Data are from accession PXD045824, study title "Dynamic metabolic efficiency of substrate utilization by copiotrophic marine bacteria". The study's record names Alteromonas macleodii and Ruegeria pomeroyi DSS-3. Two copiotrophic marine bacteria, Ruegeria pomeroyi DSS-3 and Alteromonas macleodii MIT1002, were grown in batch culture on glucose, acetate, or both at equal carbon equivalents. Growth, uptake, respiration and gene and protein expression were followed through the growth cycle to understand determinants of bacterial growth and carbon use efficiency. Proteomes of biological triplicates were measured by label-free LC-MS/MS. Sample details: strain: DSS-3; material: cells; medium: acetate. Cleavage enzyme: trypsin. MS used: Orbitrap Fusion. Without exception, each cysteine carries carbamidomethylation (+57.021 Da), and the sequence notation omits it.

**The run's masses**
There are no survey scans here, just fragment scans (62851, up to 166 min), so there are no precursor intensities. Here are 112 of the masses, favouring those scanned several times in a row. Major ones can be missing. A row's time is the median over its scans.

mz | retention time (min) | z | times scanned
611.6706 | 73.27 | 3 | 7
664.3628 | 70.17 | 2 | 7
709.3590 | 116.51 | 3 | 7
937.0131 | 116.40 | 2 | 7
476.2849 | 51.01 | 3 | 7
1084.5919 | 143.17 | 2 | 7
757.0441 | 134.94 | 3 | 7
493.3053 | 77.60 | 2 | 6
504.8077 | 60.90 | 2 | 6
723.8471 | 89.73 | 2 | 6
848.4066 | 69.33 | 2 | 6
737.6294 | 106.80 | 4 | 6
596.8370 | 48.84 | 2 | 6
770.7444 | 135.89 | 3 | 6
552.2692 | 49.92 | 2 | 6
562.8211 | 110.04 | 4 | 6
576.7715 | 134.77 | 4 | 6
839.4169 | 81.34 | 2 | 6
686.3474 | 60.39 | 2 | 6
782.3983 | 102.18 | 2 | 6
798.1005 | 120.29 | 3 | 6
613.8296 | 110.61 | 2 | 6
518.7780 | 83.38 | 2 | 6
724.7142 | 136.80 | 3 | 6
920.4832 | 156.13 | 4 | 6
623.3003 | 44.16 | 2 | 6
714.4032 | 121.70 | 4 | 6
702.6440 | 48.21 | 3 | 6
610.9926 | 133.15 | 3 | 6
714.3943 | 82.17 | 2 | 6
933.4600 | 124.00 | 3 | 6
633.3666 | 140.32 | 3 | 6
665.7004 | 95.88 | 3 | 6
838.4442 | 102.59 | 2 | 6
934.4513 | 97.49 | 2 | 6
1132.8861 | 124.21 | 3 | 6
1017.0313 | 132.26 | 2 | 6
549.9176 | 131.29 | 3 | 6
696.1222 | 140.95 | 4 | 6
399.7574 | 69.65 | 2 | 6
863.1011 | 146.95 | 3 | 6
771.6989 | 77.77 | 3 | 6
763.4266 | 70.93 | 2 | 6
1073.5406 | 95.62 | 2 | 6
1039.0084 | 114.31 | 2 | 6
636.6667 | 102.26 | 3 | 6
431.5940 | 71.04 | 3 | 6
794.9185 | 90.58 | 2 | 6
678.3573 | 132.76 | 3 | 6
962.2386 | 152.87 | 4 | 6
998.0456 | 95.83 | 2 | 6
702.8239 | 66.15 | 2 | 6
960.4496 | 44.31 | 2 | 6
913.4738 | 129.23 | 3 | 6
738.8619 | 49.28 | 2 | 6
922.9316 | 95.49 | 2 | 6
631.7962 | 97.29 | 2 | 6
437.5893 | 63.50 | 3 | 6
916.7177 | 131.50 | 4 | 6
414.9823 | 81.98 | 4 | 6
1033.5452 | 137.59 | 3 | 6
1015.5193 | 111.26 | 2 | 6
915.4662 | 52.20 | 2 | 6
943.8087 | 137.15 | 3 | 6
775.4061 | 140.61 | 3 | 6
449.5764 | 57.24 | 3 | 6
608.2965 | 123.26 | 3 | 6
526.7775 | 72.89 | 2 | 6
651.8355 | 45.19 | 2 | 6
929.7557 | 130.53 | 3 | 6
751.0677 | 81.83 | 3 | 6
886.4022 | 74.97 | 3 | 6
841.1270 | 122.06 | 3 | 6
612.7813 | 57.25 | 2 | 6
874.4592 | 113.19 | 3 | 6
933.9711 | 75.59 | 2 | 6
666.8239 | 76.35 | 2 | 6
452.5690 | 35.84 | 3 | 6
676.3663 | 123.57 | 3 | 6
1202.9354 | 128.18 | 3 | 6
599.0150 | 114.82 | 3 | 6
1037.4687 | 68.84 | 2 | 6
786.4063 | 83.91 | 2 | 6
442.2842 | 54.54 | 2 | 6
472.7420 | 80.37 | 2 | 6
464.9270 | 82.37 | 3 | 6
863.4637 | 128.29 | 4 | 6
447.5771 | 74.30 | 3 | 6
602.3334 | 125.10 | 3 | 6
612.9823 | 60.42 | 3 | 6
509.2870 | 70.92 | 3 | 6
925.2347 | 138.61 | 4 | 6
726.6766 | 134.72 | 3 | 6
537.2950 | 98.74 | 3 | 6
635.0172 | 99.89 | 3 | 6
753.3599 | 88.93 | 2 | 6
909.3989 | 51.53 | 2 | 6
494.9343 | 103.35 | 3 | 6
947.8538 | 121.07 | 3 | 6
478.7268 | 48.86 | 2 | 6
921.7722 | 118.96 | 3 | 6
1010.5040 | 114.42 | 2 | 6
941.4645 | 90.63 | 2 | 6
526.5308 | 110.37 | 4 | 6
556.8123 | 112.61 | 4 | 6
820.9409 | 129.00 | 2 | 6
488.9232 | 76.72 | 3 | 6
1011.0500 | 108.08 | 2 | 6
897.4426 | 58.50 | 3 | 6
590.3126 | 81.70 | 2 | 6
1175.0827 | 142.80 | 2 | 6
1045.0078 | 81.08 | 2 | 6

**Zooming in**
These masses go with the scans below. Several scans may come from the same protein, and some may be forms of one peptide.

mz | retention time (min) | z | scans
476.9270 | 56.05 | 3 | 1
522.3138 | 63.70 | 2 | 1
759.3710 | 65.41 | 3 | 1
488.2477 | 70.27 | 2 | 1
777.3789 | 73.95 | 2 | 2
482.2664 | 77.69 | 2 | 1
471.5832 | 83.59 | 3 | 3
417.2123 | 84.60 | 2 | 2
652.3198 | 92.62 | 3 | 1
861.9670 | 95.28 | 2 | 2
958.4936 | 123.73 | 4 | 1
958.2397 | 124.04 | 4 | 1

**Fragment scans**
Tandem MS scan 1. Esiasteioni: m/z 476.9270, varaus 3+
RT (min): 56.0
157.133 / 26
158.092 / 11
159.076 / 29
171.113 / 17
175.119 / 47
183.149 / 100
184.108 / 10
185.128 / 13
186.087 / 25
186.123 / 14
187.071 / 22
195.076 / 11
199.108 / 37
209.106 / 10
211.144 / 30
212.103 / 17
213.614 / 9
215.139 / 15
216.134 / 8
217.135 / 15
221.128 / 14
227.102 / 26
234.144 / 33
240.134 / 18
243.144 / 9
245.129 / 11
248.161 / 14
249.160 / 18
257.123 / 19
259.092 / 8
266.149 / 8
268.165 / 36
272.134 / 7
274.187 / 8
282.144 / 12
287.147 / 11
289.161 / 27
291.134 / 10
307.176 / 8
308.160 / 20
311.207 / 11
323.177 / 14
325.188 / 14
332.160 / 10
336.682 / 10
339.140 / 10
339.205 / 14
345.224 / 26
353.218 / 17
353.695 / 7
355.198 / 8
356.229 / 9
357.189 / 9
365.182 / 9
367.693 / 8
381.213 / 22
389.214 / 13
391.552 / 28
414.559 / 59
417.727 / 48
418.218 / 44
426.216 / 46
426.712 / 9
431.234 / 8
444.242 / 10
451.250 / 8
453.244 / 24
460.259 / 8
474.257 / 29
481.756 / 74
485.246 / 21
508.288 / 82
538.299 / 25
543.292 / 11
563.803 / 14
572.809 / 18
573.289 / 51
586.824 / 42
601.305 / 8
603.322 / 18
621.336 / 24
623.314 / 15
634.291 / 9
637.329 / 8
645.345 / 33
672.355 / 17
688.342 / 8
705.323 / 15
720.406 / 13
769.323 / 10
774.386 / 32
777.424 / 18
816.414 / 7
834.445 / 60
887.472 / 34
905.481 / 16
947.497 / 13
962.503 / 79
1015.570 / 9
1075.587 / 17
Candidates, best first:
#1 AANPLGAGGGGKPFSK [0.90]
Protein: UPF0178 protein SPO3827 (SPO3827, Q5LLU4)
Annotated peaks: 234.144: y2 | 381.213: y3 | 720.406: y7 | 777.424: y8 | 389.214: y8++ | 834.445: y9 | 417.727: y9++ | 905.481: y10 | 453.244: y10++ | 962.503: y11 | 481.756: y11++ | 1075.587: y12 | 538.299: y12++ | 586.824: y13++ | 391.552: y13+++ | 257.123: b3 | 216.134: y2-H2O | 460.259: y4-H2O | 887.472: y10-H2O | 444.242: y10-H2O++ | 186.087: int(GAG) | 243.144: int(GGK) | 268.165: int(PLG) | 325.188: int(NPL) | 332.160: int(PFS) | 339.205: int(PLGA)

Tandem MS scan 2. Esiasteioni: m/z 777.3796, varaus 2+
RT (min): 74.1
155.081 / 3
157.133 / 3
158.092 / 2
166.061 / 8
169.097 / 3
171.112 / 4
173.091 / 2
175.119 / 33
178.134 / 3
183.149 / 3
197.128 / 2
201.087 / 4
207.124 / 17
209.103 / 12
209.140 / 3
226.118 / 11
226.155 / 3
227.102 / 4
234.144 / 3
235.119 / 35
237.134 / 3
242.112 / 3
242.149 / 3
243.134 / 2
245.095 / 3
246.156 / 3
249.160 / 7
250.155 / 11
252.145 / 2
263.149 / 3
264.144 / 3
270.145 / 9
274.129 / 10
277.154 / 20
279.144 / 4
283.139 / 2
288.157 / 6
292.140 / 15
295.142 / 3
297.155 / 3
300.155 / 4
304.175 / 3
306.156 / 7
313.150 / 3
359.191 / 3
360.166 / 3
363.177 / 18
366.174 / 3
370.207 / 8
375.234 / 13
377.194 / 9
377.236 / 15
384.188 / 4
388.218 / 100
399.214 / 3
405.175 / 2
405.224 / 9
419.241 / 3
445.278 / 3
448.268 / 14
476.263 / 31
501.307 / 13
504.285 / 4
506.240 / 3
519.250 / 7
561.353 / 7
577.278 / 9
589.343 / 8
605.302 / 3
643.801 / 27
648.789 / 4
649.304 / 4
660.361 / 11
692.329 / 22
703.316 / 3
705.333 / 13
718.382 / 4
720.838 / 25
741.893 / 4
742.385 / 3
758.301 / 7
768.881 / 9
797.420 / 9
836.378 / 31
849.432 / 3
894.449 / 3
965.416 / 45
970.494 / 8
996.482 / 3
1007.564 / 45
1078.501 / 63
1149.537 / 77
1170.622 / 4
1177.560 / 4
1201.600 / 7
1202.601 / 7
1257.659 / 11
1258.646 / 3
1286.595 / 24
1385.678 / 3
Candidates, best first:
#1 IGPHALEMQAEMAR [0.99]
Protein: Bifunctional enzyme IspD/IspF (ispDF, Q5LRN5)
Annotated peaks: 175.119: y1 | 246.156: y2 | 377.194: y3 | 506.240: y4 | 577.278: y5 | 705.333: y6 | 836.378: y7 | 965.416: y8 | 1078.501: y9 | 1149.537: y10 | 1286.595: y11 | 643.801: y11++ | 692.329: y12++ | 720.838: y13++ | 171.112: b2 | 405.224: b4 | 476.263: b5 | 589.343: b6 | 718.382: b7 | 849.432: b8 | 1177.560: b11 | 158.092: y1-NH3 | 360.166: y3-NH3 | 250.155: b3-H2O | 448.268: a5 | 561.353: a6 | 155.081: int(GP) | 173.091: int(AE-CO) | 201.087: int(AE) | 207.124: int(PH-CO) | 209.103: int(HA) | 235.119: int(PH) | 243.134: int(LE) | 292.140: int(GPH) | 306.156: int(PHA) | 363.177: int(GPHA) | 419.241: int(PHAL)

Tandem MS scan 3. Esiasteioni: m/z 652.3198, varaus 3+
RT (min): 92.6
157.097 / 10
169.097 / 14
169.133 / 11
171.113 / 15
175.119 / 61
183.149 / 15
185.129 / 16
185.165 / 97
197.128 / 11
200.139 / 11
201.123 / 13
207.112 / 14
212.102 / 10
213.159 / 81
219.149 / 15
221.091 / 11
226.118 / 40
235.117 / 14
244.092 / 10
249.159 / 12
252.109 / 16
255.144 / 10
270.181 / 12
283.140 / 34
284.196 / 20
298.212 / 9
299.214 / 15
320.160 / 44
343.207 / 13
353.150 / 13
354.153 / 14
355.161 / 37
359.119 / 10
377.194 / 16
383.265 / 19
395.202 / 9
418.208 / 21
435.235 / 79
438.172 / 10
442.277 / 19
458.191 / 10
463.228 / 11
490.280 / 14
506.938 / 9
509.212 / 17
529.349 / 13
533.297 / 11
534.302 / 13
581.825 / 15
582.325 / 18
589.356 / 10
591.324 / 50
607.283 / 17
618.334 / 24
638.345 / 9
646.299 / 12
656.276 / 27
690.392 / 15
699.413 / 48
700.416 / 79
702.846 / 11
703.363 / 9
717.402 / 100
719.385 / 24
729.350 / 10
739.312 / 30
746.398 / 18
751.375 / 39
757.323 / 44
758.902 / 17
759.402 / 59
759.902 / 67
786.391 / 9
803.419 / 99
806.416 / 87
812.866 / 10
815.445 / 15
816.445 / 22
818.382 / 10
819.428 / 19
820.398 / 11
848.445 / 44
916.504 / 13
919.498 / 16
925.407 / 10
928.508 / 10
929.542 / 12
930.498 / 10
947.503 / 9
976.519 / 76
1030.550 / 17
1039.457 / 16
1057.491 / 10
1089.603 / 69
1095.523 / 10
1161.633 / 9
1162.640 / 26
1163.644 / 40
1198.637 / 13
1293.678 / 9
Candidates, best first:
#1 HNGEAFTPANIGQQLAMR [0.99]
Protein: UPF0178 protein SPO3827 (SPO3827, Q5LLU4)
Annotated peaks: 175.119: y1 | 377.194: y3 | 490.280: y4 | 618.334: y5 | 746.398: y6 | 803.419: y7 | 916.504: y8 | 1030.550: y9 | 1198.637: y11 | 759.402: y14++ | 252.109: b2 | 438.172: b4 | 509.212: b5 | 656.276: b6 | 757.323: b7 | 925.407: b9 | 1039.457: b10 | 786.391: y7-NH3 | 739.312: b7-H2O | 283.140: int(PAN) | 320.160: int(AFT) | 759.902: y14++ isotope
Apparently also in the isolation window: LVLGLSQGVPYR (2+), giving 213.159: b2 | 383.265: b4 | 435.235: y3 | 534.302: y4 | 591.324: y5 | 719.385: y6 | 806.416: y7 | 919.498: y8 | 976.519: y9 | 1089.603: y10

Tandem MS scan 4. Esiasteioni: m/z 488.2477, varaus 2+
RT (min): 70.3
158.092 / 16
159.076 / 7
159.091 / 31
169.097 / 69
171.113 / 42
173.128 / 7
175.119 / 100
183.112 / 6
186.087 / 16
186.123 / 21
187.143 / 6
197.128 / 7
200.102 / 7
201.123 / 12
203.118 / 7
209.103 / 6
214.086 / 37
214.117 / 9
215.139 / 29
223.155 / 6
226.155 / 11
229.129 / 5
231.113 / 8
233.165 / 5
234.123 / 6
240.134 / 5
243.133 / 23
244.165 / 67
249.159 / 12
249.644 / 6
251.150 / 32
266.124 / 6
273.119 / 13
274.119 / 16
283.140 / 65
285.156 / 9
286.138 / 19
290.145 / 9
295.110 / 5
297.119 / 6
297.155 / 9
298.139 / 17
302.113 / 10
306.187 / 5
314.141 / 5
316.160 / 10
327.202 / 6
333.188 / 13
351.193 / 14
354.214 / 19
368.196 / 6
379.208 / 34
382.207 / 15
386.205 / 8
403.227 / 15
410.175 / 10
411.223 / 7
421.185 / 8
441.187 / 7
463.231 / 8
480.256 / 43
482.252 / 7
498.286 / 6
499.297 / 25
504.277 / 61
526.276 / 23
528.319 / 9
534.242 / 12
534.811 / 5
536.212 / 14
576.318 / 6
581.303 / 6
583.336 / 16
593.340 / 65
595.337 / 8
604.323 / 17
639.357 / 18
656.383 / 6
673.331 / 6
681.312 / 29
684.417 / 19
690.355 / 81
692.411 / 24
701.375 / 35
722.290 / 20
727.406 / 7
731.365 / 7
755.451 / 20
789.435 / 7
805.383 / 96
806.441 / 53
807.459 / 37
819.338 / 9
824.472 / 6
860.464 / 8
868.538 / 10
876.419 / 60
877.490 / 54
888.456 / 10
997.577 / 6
Candidates, best first:
#1 VADWTLDR [0.99]
Protein: Bifunctional enzyme IspD/IspF (ispDF, Q5LRN5)
Annotated peaks: 175.119: y1 | 290.145: y2 | 403.227: y3 | 504.277: y4 | 690.355: y5 | 805.383: y6 | 876.419: y7 | 171.113: b2 | 286.138: b3 | 158.092: y1-NH3 | 273.119: y2-NH3 | 386.205: y3-NH3 | 673.331: y5-NH3 | 159.091: W immonium
Apparently also in the isolation window: PANVLFSAR (2+), giving 169.097: b2 | 283.140: b3 | 333.188: y3 | 382.207: b4 | 480.256: y4 | 593.340: y5 | 692.411: y6 | 877.490: y8

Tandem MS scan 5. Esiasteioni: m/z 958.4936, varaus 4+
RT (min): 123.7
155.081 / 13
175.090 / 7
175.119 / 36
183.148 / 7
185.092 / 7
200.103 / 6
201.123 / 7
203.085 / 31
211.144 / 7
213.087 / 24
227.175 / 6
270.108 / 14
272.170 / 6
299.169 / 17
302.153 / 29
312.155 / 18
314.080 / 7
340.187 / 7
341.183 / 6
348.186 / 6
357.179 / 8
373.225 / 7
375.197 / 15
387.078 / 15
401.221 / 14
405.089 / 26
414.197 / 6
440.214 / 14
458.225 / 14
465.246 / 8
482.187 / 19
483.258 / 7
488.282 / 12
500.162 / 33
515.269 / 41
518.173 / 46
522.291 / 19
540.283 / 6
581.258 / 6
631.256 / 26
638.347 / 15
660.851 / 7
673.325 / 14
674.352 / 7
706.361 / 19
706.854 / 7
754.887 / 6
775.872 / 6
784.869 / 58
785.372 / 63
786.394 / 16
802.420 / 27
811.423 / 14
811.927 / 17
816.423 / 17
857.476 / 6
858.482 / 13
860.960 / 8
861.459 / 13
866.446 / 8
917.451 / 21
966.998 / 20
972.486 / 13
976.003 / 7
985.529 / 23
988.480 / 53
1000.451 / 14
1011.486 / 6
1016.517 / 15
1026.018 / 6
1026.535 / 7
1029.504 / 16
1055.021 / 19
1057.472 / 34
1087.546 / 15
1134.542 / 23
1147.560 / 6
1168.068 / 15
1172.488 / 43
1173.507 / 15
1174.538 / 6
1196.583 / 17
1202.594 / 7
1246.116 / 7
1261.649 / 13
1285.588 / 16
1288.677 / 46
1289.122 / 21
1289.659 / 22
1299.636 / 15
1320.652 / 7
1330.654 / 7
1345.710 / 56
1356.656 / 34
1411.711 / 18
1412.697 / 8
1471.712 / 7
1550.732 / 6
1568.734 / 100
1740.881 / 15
Candidates, best first:
#1 MAVVSNGGLRPSQNPLVETVIVPDGPDVADQWIAER as its M+1 isotope [0.99]
Protein: UPF0178 protein SPO3827 (SPO3827, Q5LLU4)
Annotated peaks: 175.119: y1 | 375.197: y3 | 488.282: y4 | 674.352: y5 | 802.420: y6 | 917.451: y7 | 988.480: y8 | 1087.546: y9 | 1202.594: y10 | 1299.636: y11 | 1356.656: y12 | 1568.734: y14 | 784.869: y14++ | 203.085: b2 | 302.153: b3 | 401.221: b4 | 985.529: b10 | 1411.711: b14 | 706.361: b14++ | 754.887: b15++ | 811.423: b16++ | 860.960: b17++ | 976.003: b19++ | 1550.732: y14-H2O | 775.872: y14-H2O++ | 966.998: b19-H2O++ | 175.090: a2 | 373.225: a4 | 270.108: int(PDG) | 312.155: int(VPD) | 414.197: int(VADQ) | 482.187: int(PDGPD) | 581.258: int(PDGPDV) | 785.372: y14++ isotope | 811.927: b16++ isotope | 861.459: b17++ isotope

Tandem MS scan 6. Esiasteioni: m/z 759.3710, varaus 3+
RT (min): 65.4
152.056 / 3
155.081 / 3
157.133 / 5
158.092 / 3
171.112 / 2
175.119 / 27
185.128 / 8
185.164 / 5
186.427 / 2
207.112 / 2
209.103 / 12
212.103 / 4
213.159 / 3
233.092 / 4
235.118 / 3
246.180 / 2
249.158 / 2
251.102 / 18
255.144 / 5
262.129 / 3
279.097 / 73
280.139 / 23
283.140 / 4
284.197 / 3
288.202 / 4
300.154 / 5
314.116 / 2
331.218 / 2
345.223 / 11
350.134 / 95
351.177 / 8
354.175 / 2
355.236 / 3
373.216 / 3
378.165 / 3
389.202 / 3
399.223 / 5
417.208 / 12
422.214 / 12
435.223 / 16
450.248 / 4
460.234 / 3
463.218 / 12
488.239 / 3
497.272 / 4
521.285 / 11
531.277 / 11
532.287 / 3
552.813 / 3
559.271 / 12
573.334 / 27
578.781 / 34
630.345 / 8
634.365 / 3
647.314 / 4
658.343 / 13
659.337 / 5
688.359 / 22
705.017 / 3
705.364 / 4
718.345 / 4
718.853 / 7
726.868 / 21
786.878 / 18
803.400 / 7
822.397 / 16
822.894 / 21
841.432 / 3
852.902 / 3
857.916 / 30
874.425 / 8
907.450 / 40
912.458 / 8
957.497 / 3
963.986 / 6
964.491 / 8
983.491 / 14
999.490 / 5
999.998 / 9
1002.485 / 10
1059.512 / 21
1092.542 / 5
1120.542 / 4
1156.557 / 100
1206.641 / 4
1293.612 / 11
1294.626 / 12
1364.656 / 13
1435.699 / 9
Candidates, best first:
#1 YDAIVAAHAAHPGGAADDVEVAR [0.99]
Protein: Bifunctional enzyme IspD/IspF (ispDF, Q5LRN5)
Annotated peaks: 175.119: y1 | 345.223: y3 | 573.334: y5 | 688.359: y6 | 874.425: y8 | 1002.485: y10 | 1059.512: y11 | 1156.557: y12 | 578.781: y12++ | 1293.612: y13 | 647.314: y13++ | 1364.656: y14 | 1435.699: y15 | 718.345: y15++ | 786.878: y16++ | 822.397: y17++ | 857.916: y18++ | 907.450: y19++ | 963.986: y20++ | 705.017: y22+++ | 279.097: b2 | 350.134: b3 | 463.218: b4 | 912.458: b9 | 983.491: b10 | 1120.542: b11 | 158.092: y1-NH3 | 251.102: a2 | 435.223: a4 | 155.081: int(PG) | 157.133: int(AI-CO) | 171.112: int(VA) | 185.128: int(AI) | 185.164: int(IV-CO) | 209.103: int(AH) | 212.103: int(PGG) | 213.159: int(IV) | 235.118: int(HP) | 280.139: int(AAH) | 283.140: int(PGGA) | 284.197: int(AIV) | 300.154: int(DAI) | 351.177: int(AAHA) | 354.175: int(PGGAA) | 355.236: int(AIVA) | 399.223: int(DAIV) | 718.853: y15++ isotope | 822.894: y17++ isotope | 964.491: y20++ isotope | 1294.626: y13 isotope

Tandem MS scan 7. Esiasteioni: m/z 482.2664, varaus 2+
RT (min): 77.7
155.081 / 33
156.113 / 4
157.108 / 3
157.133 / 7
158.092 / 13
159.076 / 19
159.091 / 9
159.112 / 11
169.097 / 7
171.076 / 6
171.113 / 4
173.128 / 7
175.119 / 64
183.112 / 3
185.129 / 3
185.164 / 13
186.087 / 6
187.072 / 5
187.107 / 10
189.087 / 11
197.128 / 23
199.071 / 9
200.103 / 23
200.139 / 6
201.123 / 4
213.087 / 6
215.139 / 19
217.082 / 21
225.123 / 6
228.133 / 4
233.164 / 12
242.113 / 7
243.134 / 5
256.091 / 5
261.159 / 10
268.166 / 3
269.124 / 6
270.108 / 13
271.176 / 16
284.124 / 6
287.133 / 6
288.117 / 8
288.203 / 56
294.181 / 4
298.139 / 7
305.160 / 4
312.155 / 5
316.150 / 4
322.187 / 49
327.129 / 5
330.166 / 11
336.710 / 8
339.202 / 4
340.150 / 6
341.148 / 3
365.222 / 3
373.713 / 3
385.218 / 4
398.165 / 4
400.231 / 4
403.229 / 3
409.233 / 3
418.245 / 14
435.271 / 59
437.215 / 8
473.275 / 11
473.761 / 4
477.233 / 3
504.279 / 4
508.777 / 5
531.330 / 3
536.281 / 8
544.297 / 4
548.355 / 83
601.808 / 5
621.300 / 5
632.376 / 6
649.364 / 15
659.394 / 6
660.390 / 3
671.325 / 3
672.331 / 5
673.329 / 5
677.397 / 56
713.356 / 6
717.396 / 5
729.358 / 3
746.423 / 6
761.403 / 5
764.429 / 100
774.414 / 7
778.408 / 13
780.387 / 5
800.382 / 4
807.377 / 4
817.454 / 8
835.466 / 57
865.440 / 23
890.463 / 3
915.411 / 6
Candidates, best first:
#1 GAASEIFLR [0.99]
Protein: Bifunctional enzyme IspD/IspF (ispDF, Q5LRN5)
Annotated peaks: 175.119: y1 | 288.203: y2 | 435.271: y3 | 548.355: y4 | 677.397: y5 | 339.202: y5++ | 764.429: y6 | 835.466: y7 | 200.103: b3 | 287.133: b4 | 157.108: y1-H2O | 158.092: y1-NH3 | 271.176: y2-NH3 | 531.330: y4-NH3 | 746.423: y6-H2O | 373.713: y6-H2O++ | 817.454: y7-H2O | 409.233: y7-H2O++ | 269.124: b4-H2O | 398.165: b5-H2O | 159.076: int(AS) | 189.087: int(SE-CO) | 199.071: int(SE-H2O) | 215.139: int(EI-CO) | 217.082: int(SE) | 225.123: int(EI-H2O) | 233.164: int(IF-CO) | 243.134: int(EI) | 261.159: int(IF) | 270.108: int(ASE-H2O) | 288.117: int(ASE) | 312.155: int(SEI-H2O) | 330.166: int(SEI) | 477.233: int(SEIF)

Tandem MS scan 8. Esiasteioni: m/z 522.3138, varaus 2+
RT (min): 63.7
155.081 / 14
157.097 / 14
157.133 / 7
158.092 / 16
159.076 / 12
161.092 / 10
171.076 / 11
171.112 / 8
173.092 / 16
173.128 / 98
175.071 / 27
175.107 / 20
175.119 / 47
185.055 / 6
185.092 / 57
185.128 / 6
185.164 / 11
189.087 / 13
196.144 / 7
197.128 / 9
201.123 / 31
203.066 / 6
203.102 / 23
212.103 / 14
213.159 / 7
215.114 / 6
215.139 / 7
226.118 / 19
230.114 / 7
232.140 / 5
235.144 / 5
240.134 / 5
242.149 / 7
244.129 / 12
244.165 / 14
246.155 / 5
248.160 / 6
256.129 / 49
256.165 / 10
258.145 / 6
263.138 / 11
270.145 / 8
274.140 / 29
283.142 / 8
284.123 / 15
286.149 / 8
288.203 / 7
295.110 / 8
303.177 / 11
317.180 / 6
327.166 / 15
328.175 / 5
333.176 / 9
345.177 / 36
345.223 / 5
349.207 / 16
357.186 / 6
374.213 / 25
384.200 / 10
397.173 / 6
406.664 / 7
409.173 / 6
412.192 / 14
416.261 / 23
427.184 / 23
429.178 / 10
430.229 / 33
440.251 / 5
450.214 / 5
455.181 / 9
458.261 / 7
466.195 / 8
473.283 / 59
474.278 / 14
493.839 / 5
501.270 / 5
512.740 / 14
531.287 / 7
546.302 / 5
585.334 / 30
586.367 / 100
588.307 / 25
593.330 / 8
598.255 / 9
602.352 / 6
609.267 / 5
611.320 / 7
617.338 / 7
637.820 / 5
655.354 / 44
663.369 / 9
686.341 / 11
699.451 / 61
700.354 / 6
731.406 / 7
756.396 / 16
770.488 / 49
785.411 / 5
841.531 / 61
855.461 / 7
Candidates, best first:
#1 TTAAIIVAAGR [0.99]
Protein: Bifunctional enzyme IspD/IspF (ispDF, Q5LRN5)
Annotated peaks: 175.119: y1 | 232.140: y2 | 303.177: y3 | 374.213: y4 | 473.283: y5 | 586.367: y6 | 699.451: y7 | 770.488: y8 | 841.531: y9 | 203.102: b2 | 274.140: b3 | 345.177: b4 | 458.261: b5 | 158.092: y1-NH3 | 215.114: y2-NH3 | 286.149: y3-NH3 | 357.186: y4-NH3 | 185.092: b2-H2O | 256.129: b3-H2O | 327.166: b4-H2O | 440.251: b5-H2O | 175.107: a2 | 317.180: a4 | 155.081: int(TA-H2O) | 157.133: int(AI-CO) | 171.112: int(VA) | 173.092: int(TA) | 185.128: int(AI) | 185.164: int(IV-CO) | 213.159: int(IV) | 226.118: int(TAA-H2O) | 242.149: int(VAA) | 244.129: int(TAA) | 256.165: int(AAI)
Apparently also in the isolation window: DSGDYKDHVM(+15.99)HVANAPGEK (4+), giving 203.066: b2 | 333.176: y3 | 430.229: y4 | 501.270: y5 | 686.341: y7 | 785.411: y8

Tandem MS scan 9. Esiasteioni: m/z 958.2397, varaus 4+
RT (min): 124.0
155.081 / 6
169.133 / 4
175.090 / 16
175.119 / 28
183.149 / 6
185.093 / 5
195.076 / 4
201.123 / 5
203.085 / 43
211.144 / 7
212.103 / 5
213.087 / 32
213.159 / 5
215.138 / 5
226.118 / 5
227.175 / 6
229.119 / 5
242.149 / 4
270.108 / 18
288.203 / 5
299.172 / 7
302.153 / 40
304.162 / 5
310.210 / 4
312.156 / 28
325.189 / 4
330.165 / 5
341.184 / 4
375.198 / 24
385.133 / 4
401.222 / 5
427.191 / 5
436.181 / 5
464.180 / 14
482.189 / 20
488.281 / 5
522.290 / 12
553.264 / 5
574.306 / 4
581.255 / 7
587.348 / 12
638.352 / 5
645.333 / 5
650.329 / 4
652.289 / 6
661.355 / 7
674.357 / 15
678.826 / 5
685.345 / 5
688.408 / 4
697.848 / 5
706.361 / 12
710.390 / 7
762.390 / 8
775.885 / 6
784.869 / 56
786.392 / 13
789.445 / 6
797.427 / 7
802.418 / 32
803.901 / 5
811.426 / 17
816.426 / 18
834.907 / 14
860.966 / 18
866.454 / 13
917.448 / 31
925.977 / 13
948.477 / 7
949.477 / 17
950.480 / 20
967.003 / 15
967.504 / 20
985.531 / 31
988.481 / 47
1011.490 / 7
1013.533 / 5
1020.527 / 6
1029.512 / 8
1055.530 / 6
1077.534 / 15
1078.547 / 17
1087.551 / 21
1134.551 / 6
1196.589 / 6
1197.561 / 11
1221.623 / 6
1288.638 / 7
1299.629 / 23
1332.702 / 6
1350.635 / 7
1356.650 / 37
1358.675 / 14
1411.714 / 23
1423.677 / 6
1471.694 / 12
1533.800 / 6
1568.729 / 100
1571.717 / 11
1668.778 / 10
Candidates, best first:
#1 MAVVSNGGLRPSQNPLVETVIVPDGPDVADQWIAER [0.99]
Protein: UPF0178 protein SPO3827 (SPO3827, Q5LLU4)
Annotated peaks: 175.119: y1 | 304.162: y2 | 375.198: y3 | 488.281: y4 | 674.357: y5 | 802.418: y6 | 917.448: y7 | 988.481: y8 | 1087.551: y9 | 1299.629: y11 | 650.329: y11++ | 1356.650: y12 | 678.826: y12++ | 1471.694: y13 | 1568.729: y14 | 784.869: y14++ | 1055.530: y19++ | 203.085: b2 | 302.153: b3 | 401.222: b4 | 985.531: b10 | 1411.714: b14 | 706.361: b14++ | 811.426: b16++ | 860.966: b17++ | 967.504: b10-H2O | 697.848: b14-NH3++ | 967.003: b19-H2O++ | 175.090: a2 | 155.081: int(GP) | 183.149: int(PL-CO) | 185.093: int(PS) | 201.123: int(TV) | 211.144: int(PL) | 212.103: int(NP) | 213.087: int(PD) | 213.159: int(LV) | 229.119: int(VE) | 270.108: int(PDG) | 310.210: int(PLV) | 312.156: int(VPD) | 325.189: int(NPL) | 330.165: int(VET) | 385.133: int(DGPD) | 427.191: int(PSQN) | 482.189: int(PDGPD) | 581.255: int(PDGPDV)
Apparently also in the isolation window: SNATLEAVGGTAVYLASDAGACTTGEIIR (3+), giving 288.203: y2 | 587.348: y5 | 789.445: y7 | 949.477: y8 | 1077.534: y10 | 1350.635: y13

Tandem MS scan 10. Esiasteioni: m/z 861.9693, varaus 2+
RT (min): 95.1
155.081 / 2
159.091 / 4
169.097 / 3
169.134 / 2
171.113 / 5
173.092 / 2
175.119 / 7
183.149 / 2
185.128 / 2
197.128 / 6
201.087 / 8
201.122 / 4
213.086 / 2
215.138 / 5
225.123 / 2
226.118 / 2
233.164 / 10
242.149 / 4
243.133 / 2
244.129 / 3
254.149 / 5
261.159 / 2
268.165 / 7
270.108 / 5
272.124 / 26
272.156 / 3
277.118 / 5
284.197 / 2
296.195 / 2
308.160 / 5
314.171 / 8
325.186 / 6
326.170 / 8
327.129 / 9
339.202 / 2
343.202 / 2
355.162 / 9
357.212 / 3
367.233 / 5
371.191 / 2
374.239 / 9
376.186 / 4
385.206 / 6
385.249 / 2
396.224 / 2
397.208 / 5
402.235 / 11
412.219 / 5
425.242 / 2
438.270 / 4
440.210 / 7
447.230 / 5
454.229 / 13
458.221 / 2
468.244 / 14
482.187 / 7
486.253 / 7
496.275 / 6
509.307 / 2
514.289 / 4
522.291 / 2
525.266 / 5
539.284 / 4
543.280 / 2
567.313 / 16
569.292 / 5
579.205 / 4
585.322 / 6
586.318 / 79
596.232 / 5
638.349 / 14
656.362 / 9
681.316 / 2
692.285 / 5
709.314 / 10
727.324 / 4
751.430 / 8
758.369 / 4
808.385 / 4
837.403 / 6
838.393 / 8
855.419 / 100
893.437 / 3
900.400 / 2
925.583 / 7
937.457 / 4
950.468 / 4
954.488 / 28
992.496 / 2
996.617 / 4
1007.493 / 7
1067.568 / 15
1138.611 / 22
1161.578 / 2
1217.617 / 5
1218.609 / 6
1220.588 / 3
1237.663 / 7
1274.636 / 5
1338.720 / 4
Candidates, best first:
#1 AAELTVAIVPGDPDNLK [0.99]
Protein: Bifunctional enzyme IspD/IspF (ispDF, Q5LRN5)
Annotated peaks: 374.239: y3 | 586.318: y5 | 758.369: y7 | 855.419: y8 | 954.488: y9 | 1067.568: y10 | 1138.611: y11 | 1237.663: y12 | 1338.720: y13 | 272.124: b3 | 385.206: b4 | 486.253: b5 | 585.322: b6 | 656.362: b7 | 357.212: y3-NH3 | 569.292: y5-NH3 | 837.403: y8-H2O | 838.393: y8-NH3 | 937.457: y9-NH3 | 468.244: b5-H2O | 567.313: b6-H2O | 638.349: b7-H2O | 751.430: b8-H2O | 244.129: a3 | 155.081: int(PG) | 169.134: int(VP-CO) | 171.113: int(VA) | 173.092: int(AE-CO) | 185.128: int(AI) | 197.128: int(VP) | 201.087: int(AE) | 201.122: int(TV) | 213.086: int(DP) | 215.138: int(LT) | 225.123: int(EL-H2O) | 243.133: int(EL) | 254.149: int(VPG) | 270.108: int(PGD) | 284.197: int(VAI) | 314.171: int(AEL) | 327.129: int(PDN) | 367.233: int(IVPG) | 440.210: int(PDNL) | 482.187: int(PGDPD) | 596.232: int(PGDPDN)
Apparently also in the isolation window: IFDAGPLGGPYSVGNTR (2+), giving 175.119: y1 | 261.159: b2 | 376.186: b3 | 447.230: y4 | 950.468: y9 | 1007.493: y10 | 1217.617: y12 | 1274.636: b13

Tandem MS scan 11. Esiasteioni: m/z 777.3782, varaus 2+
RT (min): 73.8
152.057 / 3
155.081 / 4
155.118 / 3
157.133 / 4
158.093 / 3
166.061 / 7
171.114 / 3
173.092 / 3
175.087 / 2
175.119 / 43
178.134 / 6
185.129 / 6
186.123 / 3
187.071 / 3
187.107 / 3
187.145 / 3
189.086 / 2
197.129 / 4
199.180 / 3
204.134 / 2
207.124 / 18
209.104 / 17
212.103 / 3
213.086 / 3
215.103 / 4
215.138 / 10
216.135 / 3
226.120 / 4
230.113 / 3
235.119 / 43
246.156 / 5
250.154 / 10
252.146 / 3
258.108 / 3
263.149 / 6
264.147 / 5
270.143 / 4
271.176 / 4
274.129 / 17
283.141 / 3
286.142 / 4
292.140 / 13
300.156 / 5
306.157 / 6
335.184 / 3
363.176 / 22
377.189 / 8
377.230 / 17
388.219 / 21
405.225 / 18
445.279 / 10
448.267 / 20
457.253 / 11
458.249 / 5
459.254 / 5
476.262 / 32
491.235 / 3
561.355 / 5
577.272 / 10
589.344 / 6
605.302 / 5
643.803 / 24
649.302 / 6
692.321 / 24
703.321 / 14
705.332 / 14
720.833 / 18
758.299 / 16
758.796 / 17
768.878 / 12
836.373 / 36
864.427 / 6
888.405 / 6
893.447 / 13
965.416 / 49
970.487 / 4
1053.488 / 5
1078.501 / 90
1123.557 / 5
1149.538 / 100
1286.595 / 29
Same precursor as scan 2 and at about the same time. Shared peaks include scan 2's y7, y8, y9, y10, y11, y11++, y12++ and y13++.
Candidates, best first:
#1 IGPHALEMQAEMAR [0.99]
Protein: Bifunctional enzyme IspD/IspF (ispDF, Q5LRN5)
Annotated peaks: 175.119: y1 | 246.156: y2 | 377.189: y3 | 577.272: y5 | 705.332: y6 | 836.373: y7 | 965.416: y8 | 1078.501: y9 | 1149.538: y10 | 1286.595: y11 | 643.803: y11++ | 692.321: y12++ | 720.833: y13++ | 171.114: b2 | 405.225: b4 | 476.262: b5 | 589.344: b6 | 158.093: y1-NH3 | 250.154: b3-H2O | 458.249: b5-H2O | 377.230: a4 | 448.267: a5 | 768.878: precursor-NH3++ | 155.081: int(GP) | 157.133: int(AL-CO) | 185.129: int(AL) | 207.124: int(PH-CO) | 209.104: int(HA) | 235.119: int(PH) | 292.140: int(GPH) | 306.157: int(PHA) | 363.176: int(GPHA)

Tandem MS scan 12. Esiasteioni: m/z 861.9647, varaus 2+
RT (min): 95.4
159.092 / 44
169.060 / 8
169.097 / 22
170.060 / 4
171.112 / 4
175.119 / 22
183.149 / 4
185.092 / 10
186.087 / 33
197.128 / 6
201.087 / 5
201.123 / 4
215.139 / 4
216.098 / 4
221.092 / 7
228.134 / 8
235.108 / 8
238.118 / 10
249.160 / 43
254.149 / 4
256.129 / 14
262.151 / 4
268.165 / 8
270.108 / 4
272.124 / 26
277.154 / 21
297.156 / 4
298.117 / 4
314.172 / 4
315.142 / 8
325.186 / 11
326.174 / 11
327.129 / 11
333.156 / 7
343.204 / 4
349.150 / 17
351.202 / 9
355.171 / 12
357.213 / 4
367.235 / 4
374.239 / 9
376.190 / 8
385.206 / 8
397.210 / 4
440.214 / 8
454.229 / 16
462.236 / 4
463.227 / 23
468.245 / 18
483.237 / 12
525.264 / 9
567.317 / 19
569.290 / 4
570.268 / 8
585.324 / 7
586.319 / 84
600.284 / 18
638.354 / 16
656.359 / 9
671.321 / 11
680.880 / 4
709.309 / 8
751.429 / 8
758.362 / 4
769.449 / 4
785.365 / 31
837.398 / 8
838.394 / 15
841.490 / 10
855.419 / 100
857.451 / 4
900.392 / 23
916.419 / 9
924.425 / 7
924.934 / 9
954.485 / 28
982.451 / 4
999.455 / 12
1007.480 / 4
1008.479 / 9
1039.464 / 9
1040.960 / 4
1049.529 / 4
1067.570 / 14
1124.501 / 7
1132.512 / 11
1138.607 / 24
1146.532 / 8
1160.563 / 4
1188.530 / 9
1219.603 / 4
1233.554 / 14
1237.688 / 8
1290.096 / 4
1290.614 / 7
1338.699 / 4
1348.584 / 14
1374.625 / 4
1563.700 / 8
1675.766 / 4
Same precursor as scan 10 and at about the same time. Shared peaks include that scan's y3, y5, y7, y8, y9, y10, y11 and y12.
Candidates, best first:
#1 AAELTVAIVPGDPDNLK [0.99]
Protein: Bifunctional enzyme IspD/IspF (ispDF, Q5LRN5)
Annotated peaks: 374.239: y3 | 586.319: y5 | 758.362: y7 | 855.419: y8 | 954.485: y9 | 1067.570: y10 | 1138.607: y11 | 1237.688: y12 | 272.124: b3 | 385.206: b4 | 585.324: b6 | 656.359: b7 | 769.449: b8 | 357.213: y3-NH3 | 569.290: y5-NH3 | 837.398: y8-H2O | 838.394: y8-NH3 | 468.245: b5-H2O | 567.317: b6-H2O | 638.354: b7-H2O | 751.429: b8-H2O | 254.149: int(VPG) | 270.108: int(PGD) | 314.172: int(AEL) | 327.129: int(PDN) | 367.235: int(IVPG) | 440.214: int(PDNL)
Apparently also in the isolation window: IYGQFSPAWQSVDDGVQSKDSFVDNAHSNSR (4+), giving 175.119: y1 | 262.151: y2 | 277.154: b2 | 376.190: y3 | 462.236: b4 | 463.227: y4 | 600.284: y5 | 671.321: y6 | 785.365: y7 | 900.392: y8 | 999.455: y9 | 1146.532: y10 | 1233.554: y11 | 1348.584: y12

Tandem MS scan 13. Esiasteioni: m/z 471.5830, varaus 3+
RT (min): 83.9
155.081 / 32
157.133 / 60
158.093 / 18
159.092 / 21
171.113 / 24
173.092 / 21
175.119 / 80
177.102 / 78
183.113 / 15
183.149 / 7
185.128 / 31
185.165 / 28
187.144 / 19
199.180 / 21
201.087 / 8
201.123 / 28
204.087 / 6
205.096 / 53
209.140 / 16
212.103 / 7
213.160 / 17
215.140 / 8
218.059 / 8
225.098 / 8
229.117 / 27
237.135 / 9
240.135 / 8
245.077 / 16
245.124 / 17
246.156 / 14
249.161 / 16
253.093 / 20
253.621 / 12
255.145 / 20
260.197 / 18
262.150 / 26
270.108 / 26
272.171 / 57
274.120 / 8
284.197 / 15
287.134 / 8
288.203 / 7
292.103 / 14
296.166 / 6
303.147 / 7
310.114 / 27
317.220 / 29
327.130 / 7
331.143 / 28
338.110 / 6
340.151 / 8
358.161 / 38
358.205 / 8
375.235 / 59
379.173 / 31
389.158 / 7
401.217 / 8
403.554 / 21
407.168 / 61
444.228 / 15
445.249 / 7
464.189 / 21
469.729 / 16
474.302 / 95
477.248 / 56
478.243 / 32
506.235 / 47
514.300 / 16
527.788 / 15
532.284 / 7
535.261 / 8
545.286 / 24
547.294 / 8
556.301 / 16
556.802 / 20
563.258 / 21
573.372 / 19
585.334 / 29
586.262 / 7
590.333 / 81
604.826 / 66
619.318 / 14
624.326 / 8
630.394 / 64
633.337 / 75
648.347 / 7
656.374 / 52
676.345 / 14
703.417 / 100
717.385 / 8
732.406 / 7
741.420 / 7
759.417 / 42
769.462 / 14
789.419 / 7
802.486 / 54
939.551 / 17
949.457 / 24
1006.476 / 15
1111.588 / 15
Candidates, best first:
#1 FGPGDHVILCGIK [0.99]
Protein: Bifunctional enzyme IspD/IspF (ispDF, Q5LRN5)
Annotated peaks: 260.197: y2 | 317.220: y3 | 477.248: y4 | 590.333: y5 | 703.417: y6 | 802.486: y7 | 939.551: y8 | 527.788: y9++ | 1111.588: y10 | 556.301: y10++ | 604.826: y11++ | 403.554: y11+++ | 633.337: y12++ | 205.096: b2 | 547.294: y10-H2O++ | 624.326: y12-H2O++ | 177.102: a2 | 212.103: int(GPG) | 270.108: int(PGD) | 310.114: int(GDH) | 327.130: int(GPGD) | 331.143: int(LCG) | 407.168: int(PGDH) | 444.228: int(ILCG) | 506.235: int(PGDHV) | 619.318: int(PGDHVI) | 556.802: y10++ isotope

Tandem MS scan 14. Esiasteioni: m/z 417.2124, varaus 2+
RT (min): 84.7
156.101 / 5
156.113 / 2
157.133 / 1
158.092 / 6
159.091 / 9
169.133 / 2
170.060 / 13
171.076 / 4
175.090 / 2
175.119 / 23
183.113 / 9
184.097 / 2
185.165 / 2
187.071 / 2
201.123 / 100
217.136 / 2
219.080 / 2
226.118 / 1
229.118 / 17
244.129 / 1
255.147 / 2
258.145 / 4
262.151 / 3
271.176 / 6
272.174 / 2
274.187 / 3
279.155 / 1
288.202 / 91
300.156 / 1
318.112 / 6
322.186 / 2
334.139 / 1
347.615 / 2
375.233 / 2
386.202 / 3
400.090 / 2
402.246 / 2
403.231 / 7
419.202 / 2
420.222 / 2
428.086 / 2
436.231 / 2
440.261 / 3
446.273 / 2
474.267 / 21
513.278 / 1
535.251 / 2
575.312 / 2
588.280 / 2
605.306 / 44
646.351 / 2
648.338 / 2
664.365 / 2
Candidates, best first:
#1 DLMADLR [0.99]
Protein: UPF0178 protein SPO3827 (SPO3827, Q5LLU4)
Annotated peaks: 175.119: y1 | 288.202: y2 | 403.231: y3 | 474.267: y4 | 605.306: y5 | 229.118: b2 | 158.092: y1-NH3 | 271.176: y2-NH3 | 386.202: y3-NH3 | 588.280: y5-NH3 | 201.123: a2 | 187.071: int(AD) | 300.156: int(ADL) | 318.112: int(MAD)

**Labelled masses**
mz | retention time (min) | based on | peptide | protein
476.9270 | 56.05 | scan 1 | AANPLGAGGGGKPFSK | SPO3827
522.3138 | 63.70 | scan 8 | TTAAIIVAAGR | ispDF
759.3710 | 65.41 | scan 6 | YDAIVAAHAAHPGGAADDVEVAR | ispDF
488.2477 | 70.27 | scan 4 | VADWTLDR | ispDF
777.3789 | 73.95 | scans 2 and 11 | IGPHALEMQAEMAR | ispDF
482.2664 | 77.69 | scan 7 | GAASEIFLR | ispDF
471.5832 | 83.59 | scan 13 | FGPGDHVILCGIK | ispDF
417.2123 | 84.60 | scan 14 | DLMADLR | SPO3827
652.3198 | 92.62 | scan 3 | HNGEAFTPANIGQQLAMR | SPO3827
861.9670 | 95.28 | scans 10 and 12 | AAELTVAIVPGDPDNLK | ispDF
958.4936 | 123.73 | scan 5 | MAVVSNGGLRPSQNPLVETVIVPDGPDVADQWIAER as its M+1 isotope | SPO3827
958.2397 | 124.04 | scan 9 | MAVVSNGGLRPSQNPLVETVIVPDGPDVADQWIAER | SPO3827

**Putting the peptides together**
- Scans 1, 3, 5, 9 and 14: 4 peptides of UPF0178 protein SPO3827 (SPO3827, Q5LLU4). These scans cover residues 28-63 and 91-131 of its 154 residues.
- Scans 2, 4, 6, 7, 8, 10, 11, 12 and 13: 7 peptides of Bifunctional enzyme IspD/IspF (ispDF, Q5LRN5). These scans cover residues 2-12, 32-39, 162-201, 232-244, 290-298 and 325-338 of its 377 residues.